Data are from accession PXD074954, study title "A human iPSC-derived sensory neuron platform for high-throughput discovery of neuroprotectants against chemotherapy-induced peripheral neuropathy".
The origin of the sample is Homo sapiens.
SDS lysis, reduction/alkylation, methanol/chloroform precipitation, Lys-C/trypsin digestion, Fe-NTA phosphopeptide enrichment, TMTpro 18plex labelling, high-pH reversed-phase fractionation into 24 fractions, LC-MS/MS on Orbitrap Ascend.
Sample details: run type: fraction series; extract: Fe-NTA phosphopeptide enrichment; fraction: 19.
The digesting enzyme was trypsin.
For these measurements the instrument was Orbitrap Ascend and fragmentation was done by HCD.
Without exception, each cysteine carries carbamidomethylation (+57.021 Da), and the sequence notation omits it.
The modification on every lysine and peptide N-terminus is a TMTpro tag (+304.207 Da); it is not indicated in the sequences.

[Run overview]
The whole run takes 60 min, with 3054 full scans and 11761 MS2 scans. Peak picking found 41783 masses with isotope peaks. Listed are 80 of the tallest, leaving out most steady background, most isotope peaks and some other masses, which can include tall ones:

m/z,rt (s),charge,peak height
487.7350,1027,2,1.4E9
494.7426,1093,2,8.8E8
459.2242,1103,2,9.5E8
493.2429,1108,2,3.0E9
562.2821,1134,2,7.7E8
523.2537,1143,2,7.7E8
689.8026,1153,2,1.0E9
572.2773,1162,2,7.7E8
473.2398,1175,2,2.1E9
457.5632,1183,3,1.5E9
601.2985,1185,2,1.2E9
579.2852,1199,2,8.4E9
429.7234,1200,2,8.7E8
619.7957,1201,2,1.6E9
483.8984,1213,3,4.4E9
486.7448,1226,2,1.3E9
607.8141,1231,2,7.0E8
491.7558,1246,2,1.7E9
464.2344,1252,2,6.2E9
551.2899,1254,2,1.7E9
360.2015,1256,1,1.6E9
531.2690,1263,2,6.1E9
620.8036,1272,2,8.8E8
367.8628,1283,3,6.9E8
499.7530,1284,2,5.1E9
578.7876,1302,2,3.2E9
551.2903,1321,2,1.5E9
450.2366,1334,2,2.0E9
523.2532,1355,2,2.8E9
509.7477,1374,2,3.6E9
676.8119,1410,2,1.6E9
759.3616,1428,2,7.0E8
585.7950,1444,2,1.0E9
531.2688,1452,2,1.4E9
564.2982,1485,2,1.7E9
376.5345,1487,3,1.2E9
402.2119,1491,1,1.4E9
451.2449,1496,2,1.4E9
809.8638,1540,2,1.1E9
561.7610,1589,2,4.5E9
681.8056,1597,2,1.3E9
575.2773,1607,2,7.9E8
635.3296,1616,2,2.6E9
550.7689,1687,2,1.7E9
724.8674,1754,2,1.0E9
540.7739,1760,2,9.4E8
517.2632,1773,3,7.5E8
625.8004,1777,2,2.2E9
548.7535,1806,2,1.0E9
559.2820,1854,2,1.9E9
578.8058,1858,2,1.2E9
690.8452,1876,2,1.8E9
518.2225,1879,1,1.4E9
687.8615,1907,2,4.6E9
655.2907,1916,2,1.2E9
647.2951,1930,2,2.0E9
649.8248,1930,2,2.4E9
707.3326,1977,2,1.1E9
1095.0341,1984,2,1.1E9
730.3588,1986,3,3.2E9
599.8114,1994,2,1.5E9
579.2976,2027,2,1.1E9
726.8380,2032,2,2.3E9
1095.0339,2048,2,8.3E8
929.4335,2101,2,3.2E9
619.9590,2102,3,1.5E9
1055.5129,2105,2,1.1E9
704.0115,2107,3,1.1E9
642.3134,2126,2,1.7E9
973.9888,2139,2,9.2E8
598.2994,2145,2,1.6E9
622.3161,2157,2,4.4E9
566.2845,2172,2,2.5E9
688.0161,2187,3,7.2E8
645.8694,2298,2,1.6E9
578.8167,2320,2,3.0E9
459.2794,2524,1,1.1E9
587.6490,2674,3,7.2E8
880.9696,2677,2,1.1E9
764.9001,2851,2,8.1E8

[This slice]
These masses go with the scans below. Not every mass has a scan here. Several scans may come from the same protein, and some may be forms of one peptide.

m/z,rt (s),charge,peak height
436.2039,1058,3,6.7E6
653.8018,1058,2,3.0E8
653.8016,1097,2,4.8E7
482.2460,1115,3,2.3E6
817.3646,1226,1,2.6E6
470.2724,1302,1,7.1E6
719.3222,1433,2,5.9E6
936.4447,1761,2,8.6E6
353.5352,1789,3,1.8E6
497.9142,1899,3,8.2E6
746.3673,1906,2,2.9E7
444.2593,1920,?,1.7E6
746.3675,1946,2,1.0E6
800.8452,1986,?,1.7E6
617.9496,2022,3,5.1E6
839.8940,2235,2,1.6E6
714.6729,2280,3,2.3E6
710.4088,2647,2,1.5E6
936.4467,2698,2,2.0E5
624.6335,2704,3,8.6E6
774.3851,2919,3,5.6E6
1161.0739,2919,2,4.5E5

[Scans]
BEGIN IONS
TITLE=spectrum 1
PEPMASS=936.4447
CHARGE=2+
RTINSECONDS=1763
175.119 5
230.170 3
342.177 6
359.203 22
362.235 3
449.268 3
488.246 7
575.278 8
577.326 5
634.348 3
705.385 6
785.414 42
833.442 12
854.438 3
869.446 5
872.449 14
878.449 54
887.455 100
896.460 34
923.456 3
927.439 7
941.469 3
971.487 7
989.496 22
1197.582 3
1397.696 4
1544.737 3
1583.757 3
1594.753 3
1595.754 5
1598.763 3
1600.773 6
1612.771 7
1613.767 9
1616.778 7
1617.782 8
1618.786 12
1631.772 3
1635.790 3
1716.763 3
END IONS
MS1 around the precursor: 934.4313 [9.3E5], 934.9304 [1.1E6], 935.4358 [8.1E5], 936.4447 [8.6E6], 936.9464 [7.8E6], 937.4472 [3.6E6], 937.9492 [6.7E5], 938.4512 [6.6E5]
Assignments:
- 175.119: y1
- 359.203: y3
- 488.246: y4
- 575.278: y5
- 785.414: y7
- 872.449: y8
- 362.235: b1
- 449.268: b2
- 577.326: b3
- 634.348: b4
- 705.385: b5
- 833.442: b6
- 342.177: y3-NH3
- 854.438: y8-H2O
- 941.469: y9-H3PO4
- 1197.582: y12-H3PO4
- 989.496: b8-H3PO4
- 887.455: p-H3PO4²⁺
- 927.439: p-H2O²⁺
Sequence: GSQGAQS[Phospho]SPLSEPSR (prob. 0.65); else GSQGAQSS[Phospho]PLSEPSR (prob. 0.35)

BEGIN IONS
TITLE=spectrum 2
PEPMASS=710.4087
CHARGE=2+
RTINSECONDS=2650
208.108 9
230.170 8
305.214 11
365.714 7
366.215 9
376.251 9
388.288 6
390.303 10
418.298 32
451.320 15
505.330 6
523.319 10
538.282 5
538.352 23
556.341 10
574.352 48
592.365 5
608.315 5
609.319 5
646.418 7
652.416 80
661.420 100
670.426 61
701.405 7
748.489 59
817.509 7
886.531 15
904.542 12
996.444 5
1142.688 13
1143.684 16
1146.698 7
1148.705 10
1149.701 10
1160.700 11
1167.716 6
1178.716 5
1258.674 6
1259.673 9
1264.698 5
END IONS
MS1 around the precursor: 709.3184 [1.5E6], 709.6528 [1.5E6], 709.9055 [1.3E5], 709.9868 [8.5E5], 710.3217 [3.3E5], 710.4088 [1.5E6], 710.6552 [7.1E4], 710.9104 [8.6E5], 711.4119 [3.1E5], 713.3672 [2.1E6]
Assignments:
- 451.320: y1
- 538.352: y2
- 748.489: y4
- 418.298: b1
- 505.330: b2
- 817.509: y5-H3PO4
- 904.542: y6-H3PO4
- 574.352: b3-H3PO4
- 390.303: a1
- 661.420: p-H3PO4²⁺
- 701.405: p-H2O²⁺
- 305.214: intact tag
Sequence: LSS[Phospho]PISK (prob. 0.98)

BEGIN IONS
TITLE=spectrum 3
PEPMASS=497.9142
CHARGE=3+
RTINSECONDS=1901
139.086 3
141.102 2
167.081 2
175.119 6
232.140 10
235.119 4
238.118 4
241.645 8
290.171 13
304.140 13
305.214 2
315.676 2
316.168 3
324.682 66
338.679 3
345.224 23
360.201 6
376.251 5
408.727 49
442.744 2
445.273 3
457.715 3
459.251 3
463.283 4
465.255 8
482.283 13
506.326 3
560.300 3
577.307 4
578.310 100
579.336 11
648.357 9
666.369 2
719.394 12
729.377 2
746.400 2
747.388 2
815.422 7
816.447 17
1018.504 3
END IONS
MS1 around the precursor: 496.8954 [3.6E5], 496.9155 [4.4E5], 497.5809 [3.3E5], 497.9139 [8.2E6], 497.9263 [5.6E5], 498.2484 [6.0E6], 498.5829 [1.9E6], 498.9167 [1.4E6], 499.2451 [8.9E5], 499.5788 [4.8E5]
Assignments:
- 175.119: y1
- 232.140: y2
- 345.224: y3
- 482.283: y4
- 241.645: y4²⁺
- 579.336: y5
- 290.171: y5²⁺
- 457.715: y8²⁺
- 376.251: b1
- 463.283: b2
- 578.310: b3
- 746.400: b5
- 648.357: y6-H3PO4
- 324.682: y6-H3PO4²⁺
- 719.394: y7-H3PO4
- 360.201: y7-H3PO4²⁺
- 816.447: y8-H3PO4
- 408.727: y8-H3PO4²⁺
- 1018.504: y10-H3PO4
- 445.273: b2-H2O
- 560.300: b3-H2O
- 815.422: b6-H3PO4
- 465.255: p-H3PO4³⁺
- 235.119: internal PH
- 305.214: intact tag
Sequence: ASDPAS[Phospho]PHIGR (prob. 0.99)

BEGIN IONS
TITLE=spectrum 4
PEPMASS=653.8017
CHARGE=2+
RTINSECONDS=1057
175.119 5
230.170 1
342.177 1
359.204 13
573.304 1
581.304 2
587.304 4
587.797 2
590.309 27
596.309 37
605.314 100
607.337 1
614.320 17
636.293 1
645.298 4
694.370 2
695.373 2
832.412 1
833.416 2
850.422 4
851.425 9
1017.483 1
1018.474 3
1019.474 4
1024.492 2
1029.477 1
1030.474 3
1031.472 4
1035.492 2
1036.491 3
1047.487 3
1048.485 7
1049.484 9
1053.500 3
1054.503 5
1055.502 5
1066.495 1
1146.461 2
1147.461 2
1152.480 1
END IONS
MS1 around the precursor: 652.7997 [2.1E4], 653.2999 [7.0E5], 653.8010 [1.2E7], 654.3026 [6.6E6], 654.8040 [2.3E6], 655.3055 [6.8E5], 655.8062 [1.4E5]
Assignments:
- 175.119: y1
- 359.204: y3
- 607.337: b4
- 694.370: b5
- 342.177: y3-NH3
- 850.422: b7-H3PO4
- 645.298: p-NH3²⁺
Sequence: GGSTSSS[Phospho]PSR (prob. 0.80); else GGSTSS[Phospho]SPSR (prob. 0.10)

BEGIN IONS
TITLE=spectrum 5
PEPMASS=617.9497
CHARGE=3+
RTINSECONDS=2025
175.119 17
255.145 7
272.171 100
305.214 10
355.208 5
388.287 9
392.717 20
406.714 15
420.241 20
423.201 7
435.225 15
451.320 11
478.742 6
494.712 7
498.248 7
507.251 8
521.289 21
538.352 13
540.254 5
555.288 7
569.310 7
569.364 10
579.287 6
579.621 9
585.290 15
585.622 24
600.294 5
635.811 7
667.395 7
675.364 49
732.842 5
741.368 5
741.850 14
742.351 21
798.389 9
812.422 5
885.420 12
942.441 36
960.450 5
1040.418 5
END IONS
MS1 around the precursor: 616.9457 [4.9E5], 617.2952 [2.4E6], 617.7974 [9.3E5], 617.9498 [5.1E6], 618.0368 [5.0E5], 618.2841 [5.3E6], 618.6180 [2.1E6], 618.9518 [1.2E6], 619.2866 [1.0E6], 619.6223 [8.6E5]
Assignments:
- 175.119: y1
- 272.171: y2
- 1040.418: y9
- 420.241: b1
- 521.289: b2
- 675.364: b4
- 812.422: b5
- 406.714: b5²⁺
- 435.225: b6²⁺
- 478.742: b7²⁺
- 507.251: b8²⁺
- 600.294: b9²⁺
- 635.811: b10²⁺
- 255.145: y2-NH3
- 355.208: y3-H3PO4
- 555.288: y5-H3PO4
- 741.368: y6-H3PO4
- 798.389: y7-H3PO4
- 885.420: y8-H3PO4
- 942.441: y9-H3PO4
- 540.254: y10-H3PO4²⁺
- 498.248: b8-H2O²⁺
- 741.850: b12-H3PO4²⁺
- 585.290: p-H3PO4³⁺
- 305.214: intact tag
- 585.622: p-H3PO4³⁺ isotope
- 742.351: b12-H3PO4²⁺ isotope
Sequence: DTPGHGSGWAET[Phospho]PR (prob. 0.99)

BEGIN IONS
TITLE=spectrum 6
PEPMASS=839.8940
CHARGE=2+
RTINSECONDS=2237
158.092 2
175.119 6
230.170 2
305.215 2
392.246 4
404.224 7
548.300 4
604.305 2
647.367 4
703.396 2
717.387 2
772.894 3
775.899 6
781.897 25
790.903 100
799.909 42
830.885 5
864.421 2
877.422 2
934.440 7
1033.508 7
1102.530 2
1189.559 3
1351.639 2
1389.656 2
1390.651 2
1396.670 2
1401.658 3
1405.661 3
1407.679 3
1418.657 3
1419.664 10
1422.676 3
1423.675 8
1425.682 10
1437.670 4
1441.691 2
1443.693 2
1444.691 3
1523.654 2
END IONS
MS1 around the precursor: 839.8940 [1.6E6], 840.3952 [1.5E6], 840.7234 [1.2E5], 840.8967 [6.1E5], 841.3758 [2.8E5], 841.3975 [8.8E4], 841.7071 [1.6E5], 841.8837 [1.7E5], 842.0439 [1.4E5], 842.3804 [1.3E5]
Assignments:
- 175.119: y1
- 404.224: y4
- 604.305: y6
- 717.387: y7
- 877.422: y8
- 934.440: y9
- 1033.508: y10
- 392.246: b1
- 158.092: y1-NH3
- 1102.530: y11-H3PO4
- 1189.559: y12-H3PO4
- 548.300: b3-H3PO4
- 647.367: b4-H3PO4
- 864.421: b6-H3PO4
- 790.903: p-H3PO4²⁺
- 830.885: p-H2O²⁺
- 305.215: intact tag
Sequence: SSS[Phospho]VGCLAEASAR (prob. 0.80); else SS[Phospho]SVGCLAEASAR (prob. 0.20)

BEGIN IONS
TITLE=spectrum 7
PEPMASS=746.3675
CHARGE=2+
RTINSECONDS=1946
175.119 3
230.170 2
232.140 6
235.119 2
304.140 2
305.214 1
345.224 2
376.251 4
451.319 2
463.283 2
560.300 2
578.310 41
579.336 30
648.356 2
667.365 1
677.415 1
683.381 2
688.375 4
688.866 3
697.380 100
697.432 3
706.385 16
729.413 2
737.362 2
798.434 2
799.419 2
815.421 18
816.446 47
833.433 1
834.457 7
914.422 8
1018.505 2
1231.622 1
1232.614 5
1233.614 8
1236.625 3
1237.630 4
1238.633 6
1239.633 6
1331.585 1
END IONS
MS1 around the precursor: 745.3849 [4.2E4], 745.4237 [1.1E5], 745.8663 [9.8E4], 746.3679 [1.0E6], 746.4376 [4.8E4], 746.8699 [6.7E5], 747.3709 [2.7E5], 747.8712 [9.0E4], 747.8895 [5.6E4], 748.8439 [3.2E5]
Same neutral mass as scan 3, at another charge. Shared peaks include that scan's b1, b2, b3, y1, y2, y3 and y5.
Assignments:
- 175.119: y1
- 232.140: y2
- 345.224: y3
- 579.336: y5
- 914.422: y8
- 376.251: b1
- 463.283: b2
- 578.310: b3
- 648.356: y6-H3PO4
- 816.446: y8-H3PO4
- 1018.505: y10-H3PO4
- 560.300: b3-H2O
- 815.421: b6-H3PO4
- 697.380: p-H3PO4²⁺
- 737.362: p-H2O²⁺
- 235.119: internal PH
- 305.214: intact tag
Sequence: ASDPAS[Phospho]PHIGR (prob. 0.99)

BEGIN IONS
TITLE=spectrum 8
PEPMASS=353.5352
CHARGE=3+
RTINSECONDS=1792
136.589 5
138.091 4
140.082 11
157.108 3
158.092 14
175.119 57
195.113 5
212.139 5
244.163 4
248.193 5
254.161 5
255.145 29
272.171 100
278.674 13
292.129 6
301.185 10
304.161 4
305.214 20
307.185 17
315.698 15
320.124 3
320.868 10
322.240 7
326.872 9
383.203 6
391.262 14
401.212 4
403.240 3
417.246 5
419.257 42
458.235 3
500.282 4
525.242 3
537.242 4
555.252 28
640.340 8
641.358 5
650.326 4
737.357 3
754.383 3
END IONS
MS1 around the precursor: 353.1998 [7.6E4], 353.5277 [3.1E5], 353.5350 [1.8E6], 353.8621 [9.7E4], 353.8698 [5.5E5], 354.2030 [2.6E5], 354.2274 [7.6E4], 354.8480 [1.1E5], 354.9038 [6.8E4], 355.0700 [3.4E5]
Assignments:
- 175.119: y1
- 272.171: y2
- 136.589: y2²⁺
- 401.212: y3
- 458.235: y4
- 640.340: y6
- 419.257: b1
- 157.108: y1-H2O
- 158.092: y1-NH3
- 254.161: y2-H2O
- 255.145: y2-NH3
- 383.203: y3-H2O
- 641.358: b4-NH3
- 391.262: a1
- 305.214: intact tag
Sequence: NLS[Dehydrated]GEPR (prob. 0.90)

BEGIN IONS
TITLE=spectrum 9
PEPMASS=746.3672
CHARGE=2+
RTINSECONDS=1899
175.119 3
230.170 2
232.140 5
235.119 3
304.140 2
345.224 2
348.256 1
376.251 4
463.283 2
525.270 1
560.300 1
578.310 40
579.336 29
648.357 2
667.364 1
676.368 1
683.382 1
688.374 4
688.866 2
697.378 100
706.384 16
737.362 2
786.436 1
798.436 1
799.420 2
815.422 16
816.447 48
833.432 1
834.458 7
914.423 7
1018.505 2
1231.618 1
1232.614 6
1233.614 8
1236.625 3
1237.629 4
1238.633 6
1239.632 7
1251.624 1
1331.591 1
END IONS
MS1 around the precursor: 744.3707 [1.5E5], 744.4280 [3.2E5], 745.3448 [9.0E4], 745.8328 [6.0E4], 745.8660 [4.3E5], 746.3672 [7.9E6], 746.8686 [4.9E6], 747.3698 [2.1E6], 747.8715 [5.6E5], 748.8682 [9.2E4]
The same precursor as scan 7. Recurring here: scan 7's b1, b2, b3, y1, y2, y3, y5 and y8.
Assignments:
- 175.119: y1
- 232.140: y2
- 345.224: y3
- 579.336: y5
- 914.423: y8
- 376.251: b1
- 463.283: b2
- 578.310: b3
- 648.357: y6-H3PO4
- 816.447: y8-H3PO4
- 1018.505: y10-H3PO4
- 560.300: b3-H2O
- 815.422: b6-H3PO4
- 525.270: b8-H3PO4²⁺
- 348.256: a1
- 697.378: p-H3PO4²⁺
- 737.362: p-H2O²⁺
- 235.119: internal PH
Sequence: ASDPAS[Phospho]PHIGR (prob. 0.99)

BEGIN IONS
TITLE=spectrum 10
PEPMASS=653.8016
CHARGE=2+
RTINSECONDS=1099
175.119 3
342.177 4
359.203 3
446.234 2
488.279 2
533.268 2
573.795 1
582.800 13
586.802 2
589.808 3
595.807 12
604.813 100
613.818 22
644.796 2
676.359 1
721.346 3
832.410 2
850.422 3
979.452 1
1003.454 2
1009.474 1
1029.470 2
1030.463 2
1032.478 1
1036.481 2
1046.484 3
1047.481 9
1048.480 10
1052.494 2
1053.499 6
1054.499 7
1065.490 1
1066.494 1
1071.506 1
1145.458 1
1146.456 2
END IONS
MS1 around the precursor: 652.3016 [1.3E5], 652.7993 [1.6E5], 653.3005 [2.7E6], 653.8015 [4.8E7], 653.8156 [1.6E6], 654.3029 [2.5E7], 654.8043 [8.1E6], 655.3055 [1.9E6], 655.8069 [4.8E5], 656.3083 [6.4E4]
Assignments:
- 175.119: y1
- 359.203: y3
- 446.234: y4
- 533.268: y5
- 721.346: y7
- 342.177: y3-NH3
- 488.279: b3-H3PO4
- 676.359: b5-H3PO4
- 850.422: b7-H3PO4
- 604.813: p-H3PO4²⁺
- 644.796: p-H2O²⁺
Sequence: GGS[Phospho]TSSSPSR (prob. 0.98)

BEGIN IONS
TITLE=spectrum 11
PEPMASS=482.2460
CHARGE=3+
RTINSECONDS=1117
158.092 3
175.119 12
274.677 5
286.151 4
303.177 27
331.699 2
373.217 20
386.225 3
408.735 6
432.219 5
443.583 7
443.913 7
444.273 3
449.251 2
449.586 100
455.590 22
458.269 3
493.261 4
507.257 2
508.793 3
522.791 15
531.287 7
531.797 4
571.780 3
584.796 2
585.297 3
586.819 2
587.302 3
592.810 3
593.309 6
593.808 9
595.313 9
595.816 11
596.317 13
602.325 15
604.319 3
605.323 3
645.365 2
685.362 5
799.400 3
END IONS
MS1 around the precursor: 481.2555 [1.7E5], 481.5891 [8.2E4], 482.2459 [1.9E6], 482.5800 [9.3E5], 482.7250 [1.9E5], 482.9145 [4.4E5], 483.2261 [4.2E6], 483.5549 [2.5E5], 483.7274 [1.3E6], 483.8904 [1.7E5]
Assignments:
- 175.119: y1
- 303.177: y2
- 432.219: y3
- 531.287: y4
- 602.325: y5
- 274.677: b2²⁺
- 331.699: b3²⁺
- 507.257: b6²⁺
- 571.780: b7²⁺
- 158.092: y1-NH3
- 286.151: y2-NH3
- 585.297: y5-NH3
- 685.362: y6-H3PO4
- 799.400: y7-H3PO4
- 645.365: b3-NH3
- 373.217: b4-H3PO4²⁺
- 408.735: b5-H3PO4²⁺
- 458.269: b6-H3PO4²⁺
- 522.791: b7-H3PO4²⁺
- 586.819: b8-H3PO4²⁺
- 449.586: p-H3PO4³⁺
Sequence: SRNT[Phospho]AVEQR (prob. 0.99)

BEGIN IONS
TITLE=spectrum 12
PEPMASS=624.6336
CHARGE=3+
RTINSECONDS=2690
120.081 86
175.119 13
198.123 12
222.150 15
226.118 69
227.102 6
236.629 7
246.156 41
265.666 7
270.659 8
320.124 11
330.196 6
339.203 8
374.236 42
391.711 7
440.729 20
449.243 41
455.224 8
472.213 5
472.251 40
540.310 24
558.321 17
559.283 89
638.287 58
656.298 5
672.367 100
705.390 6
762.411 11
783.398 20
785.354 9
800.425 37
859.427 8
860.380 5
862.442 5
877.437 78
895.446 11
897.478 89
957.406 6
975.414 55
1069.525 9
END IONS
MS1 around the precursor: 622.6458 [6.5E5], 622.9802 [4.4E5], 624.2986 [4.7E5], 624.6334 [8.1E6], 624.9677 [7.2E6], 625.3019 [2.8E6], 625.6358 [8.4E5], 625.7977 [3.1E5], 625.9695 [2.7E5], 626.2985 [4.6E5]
Assignments:
- 175.119: y1
- 246.156: y2
- 472.251: y4
- 236.629: y4²⁺
- 559.283: y5
- 672.367: y6
- 800.425: y7
- 897.478: y8
- 449.243: y8²⁺
- 1069.525: y10
- 472.213: b1
- 656.298: b3
- 860.380: b5
- 975.414: b6
- 455.224: y4-NH3
- 783.398: y7-NH3
- 391.711: y7-H2O²⁺
- 440.729: y8-NH3²⁺
- 558.321: b3-H3PO4
- 638.287: b3-H2O
- 705.390: b4-H3PO4
- 785.354: b4-H2O
- 762.411: b5-H3PO4
- 877.437: b6-H3PO4
- 957.406: b6-H2O
- 198.123: internal PQ-CO
- 226.118: internal PQ
- 227.102: internal PE
- 320.124: internal FGD
- 339.203: internal PQL
- 120.081: immonium F
Sequence: S[Phospho]PSFGDPQLSPEAR (prob. 0.99)

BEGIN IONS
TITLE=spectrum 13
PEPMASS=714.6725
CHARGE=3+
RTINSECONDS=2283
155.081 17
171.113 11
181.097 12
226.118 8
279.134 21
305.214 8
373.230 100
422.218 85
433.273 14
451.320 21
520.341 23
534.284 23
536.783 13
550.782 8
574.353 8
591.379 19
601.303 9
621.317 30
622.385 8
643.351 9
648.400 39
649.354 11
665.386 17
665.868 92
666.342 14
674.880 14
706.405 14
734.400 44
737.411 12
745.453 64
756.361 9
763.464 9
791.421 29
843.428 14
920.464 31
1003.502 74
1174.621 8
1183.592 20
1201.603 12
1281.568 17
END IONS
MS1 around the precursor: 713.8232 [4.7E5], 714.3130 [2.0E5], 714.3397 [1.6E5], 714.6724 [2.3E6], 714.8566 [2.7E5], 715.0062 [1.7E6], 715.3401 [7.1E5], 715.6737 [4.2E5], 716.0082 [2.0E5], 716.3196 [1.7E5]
Assignments:
- 451.320: y1
- 843.428: y5
- 422.218: y5²⁺
- 534.284: b3
- 621.317: b4
- 734.400: b5
- 791.421: b6
- 920.464: b7
- 520.341: y2-H3PO4
- 591.379: y3-H3PO4
- 648.400: y4-H3PO4
- 745.453: y5-H3PO4
- 373.230: y5-H3PO4²⁺
- 1003.502: b8-H3PO4
- 1201.603: b10-H3PO4
- 1281.568: b10-H2O
- 706.405: a5
- 155.081: internal PG
- 171.113: internal IG
- 226.118: internal PGA
- 305.214: intact tag
Sequence: GGDSIGET[Phospho]PTPGAS[Phospho]K (prob. 0.98)

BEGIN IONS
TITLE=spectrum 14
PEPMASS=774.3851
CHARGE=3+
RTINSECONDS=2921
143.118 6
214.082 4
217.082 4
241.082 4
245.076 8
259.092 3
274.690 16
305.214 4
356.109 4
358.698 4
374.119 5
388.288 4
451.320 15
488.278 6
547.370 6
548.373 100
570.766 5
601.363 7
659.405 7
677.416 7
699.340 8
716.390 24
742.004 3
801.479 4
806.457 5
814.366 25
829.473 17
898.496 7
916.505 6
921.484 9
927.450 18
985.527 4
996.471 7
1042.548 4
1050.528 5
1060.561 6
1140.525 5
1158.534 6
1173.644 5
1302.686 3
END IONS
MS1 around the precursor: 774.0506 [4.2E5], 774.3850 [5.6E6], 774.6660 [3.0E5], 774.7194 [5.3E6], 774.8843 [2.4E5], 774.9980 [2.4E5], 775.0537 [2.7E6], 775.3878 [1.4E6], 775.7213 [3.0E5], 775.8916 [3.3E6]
Assignments:
- 451.320: y1
- 548.373: y2
- 274.690: y2²⁺
- 677.416: y3
- 806.457: y4
- 921.484: y5
- 1050.528: y6
- 699.340: b3
- 814.366: b4
- 927.450: b5
- 1158.534: b8
- 659.405: y3-H2O
- 488.278: b2-H3PO4
- 601.363: b3-H3PO4
- 716.390: b4-H3PO4
- 829.473: b5-H3PO4
- 916.505: b6-H3PO4
- 996.471: b6-H2O
- 1060.561: b8-H3PO4
- 1140.525: b8-H2O
- 1173.644: b9-H3PO4
- 1302.686: b10-H3PO4
- 217.082: internal ED-CO
- 241.082: internal EE-H2O
- 245.076: internal ED
- 259.092: internal EE
- 356.109: internal EDE-H2O
- 374.119: internal EDE
- 305.214: intact tag
Sequence: S[Phospho]NIDISSGLEDEEPK (prob. 0.99)

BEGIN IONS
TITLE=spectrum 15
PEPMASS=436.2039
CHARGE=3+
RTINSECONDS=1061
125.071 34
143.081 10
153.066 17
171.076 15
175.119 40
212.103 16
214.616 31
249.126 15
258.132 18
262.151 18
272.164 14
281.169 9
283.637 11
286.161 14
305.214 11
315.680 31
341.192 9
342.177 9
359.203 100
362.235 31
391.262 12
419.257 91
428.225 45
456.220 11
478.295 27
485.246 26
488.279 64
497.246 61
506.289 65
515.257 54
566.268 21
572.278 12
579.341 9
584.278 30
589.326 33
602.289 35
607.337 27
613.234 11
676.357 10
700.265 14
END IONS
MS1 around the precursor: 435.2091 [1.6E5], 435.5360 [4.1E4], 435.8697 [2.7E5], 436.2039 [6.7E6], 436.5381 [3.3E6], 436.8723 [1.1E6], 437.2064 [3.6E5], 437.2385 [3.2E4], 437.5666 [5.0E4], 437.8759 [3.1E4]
Assignments:
- 175.119: y1
- 262.151: y2
- 359.203: y3
- 613.234: y5
- 700.265: y6
- 362.235: b1
- 419.257: b2
- 506.289: b3
- 607.337: b4
- 341.192: y3-H2O
- 342.177: y3-NH3
- 428.225: y4-H3PO4
- 214.616: y4-H3PO4²⁺
- 515.257: y5-H3PO4
- 258.132: y5-H3PO4²⁺
- 602.289: y6-H3PO4
- 488.279: b3-H2O
- 589.326: b4-H2O
- 676.357: b5-H2O
- 391.262: a2
- 478.295: a3
- 579.341: a4
- 305.214: intact tag
Sequence: GGSTSSS[Phospho]PSR (prob. 0.99)

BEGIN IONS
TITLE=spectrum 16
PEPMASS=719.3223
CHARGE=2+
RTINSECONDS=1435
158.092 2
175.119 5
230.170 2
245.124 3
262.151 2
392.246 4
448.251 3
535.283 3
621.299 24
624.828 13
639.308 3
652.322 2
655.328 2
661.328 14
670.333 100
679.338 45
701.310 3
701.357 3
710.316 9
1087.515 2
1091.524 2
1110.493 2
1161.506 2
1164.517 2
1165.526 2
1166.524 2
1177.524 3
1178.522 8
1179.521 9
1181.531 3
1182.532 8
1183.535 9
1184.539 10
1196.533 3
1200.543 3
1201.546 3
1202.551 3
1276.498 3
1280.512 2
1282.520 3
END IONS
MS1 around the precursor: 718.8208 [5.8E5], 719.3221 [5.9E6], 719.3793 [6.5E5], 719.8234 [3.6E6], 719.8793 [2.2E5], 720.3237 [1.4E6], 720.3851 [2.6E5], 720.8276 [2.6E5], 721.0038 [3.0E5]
Assignments:
- 175.119: y1
- 262.151: y2
- 448.251: y4
- 535.283: y5
- 392.246: b1
- 639.308: b3
- 158.092: y1-NH3
- 245.124: y2-NH3
- 701.357: y7-H3PO4
- 621.299: b3-H2O
- 670.333: p-H3PO4²⁺
- 710.316: p-H2O²⁺
Sequence: SCSPS[Phospho]SSVSR (prob. 0.70); else SCS[Phospho]PSSSVSR (prob. 0.25)

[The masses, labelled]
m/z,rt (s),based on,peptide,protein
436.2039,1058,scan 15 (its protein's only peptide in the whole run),GGSTSSS[Phospho]PSR,LBR (rests on one peptide)
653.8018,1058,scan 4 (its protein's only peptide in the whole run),GGSTSSS[Phospho]PSR (site uncertain),LBR (rests on one peptide)
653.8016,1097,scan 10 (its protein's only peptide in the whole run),GGS[Phospho]TSSSPSR,LBR (rests on one peptide)
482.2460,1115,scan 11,SRNT[Phospho]AVEQR,SVIL
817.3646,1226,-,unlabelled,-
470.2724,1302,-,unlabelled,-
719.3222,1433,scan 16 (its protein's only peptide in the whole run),SCSPS[Phospho]SSVSR (site uncertain),CSRNP1 (rests on one peptide)
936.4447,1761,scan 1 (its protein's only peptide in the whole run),GSQGAQS[Phospho]SPLSEPSR (site uncertain),WBP1L (rests on one peptide)
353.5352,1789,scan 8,NLS[Dehydrated]GEPR,HIVEP3
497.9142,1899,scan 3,ASDPAS[Phospho]PHIGR,SVIL
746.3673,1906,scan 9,ASDPAS[Phospho]PHIGR,SVIL
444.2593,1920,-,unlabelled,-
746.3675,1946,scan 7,ASDPAS[Phospho]PHIGR,SVIL
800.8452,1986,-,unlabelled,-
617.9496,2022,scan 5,DTPGHGSGWAET[Phospho]PR,SF3B1
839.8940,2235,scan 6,SSS[Phospho]VGCLAEASAR (site uncertain),HIVEP3
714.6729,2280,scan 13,GGDSIGET[Phospho]PTPGAS[Phospho]K,SF3B1
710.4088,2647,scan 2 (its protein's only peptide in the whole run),LSS[Phospho]PISK,FNDC1 (or a close relative) (rests on one peptide)
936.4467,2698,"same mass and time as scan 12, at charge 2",S[Phospho]PSFGDPQLSPEAR,SVIL
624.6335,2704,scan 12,S[Phospho]PSFGDPQLSPEAR,SVIL
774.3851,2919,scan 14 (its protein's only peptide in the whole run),S[Phospho]NIDISSGLEDEEPK,PITPNM3 (rests on one peptide)
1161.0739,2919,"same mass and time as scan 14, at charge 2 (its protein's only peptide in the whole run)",S[Phospho]NIDISSGLEDEEPK,PITPNM3 (rests on one peptide)

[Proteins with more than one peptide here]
- Scans 3, 7, 9, 11 and 12: 3 peptides of Supervillin (SVIL, O95425). These scans cover residues 45-55, 261-274 and 718-726 of its 2214 residues.
- Scans 5 and 13: 2 peptides of Splicing factor 3B subunit 1 (SF3B1, O75533). These scans cover residues 302-315 and 319-333 of its 1304 residues.
- Scans 6 and 8: 2 peptides of Transcription factor HIVEP3 (HIVEP3, Q5T1R4). These scans cover residues 2352-2364 and 2371-2377 of its 2406 residues.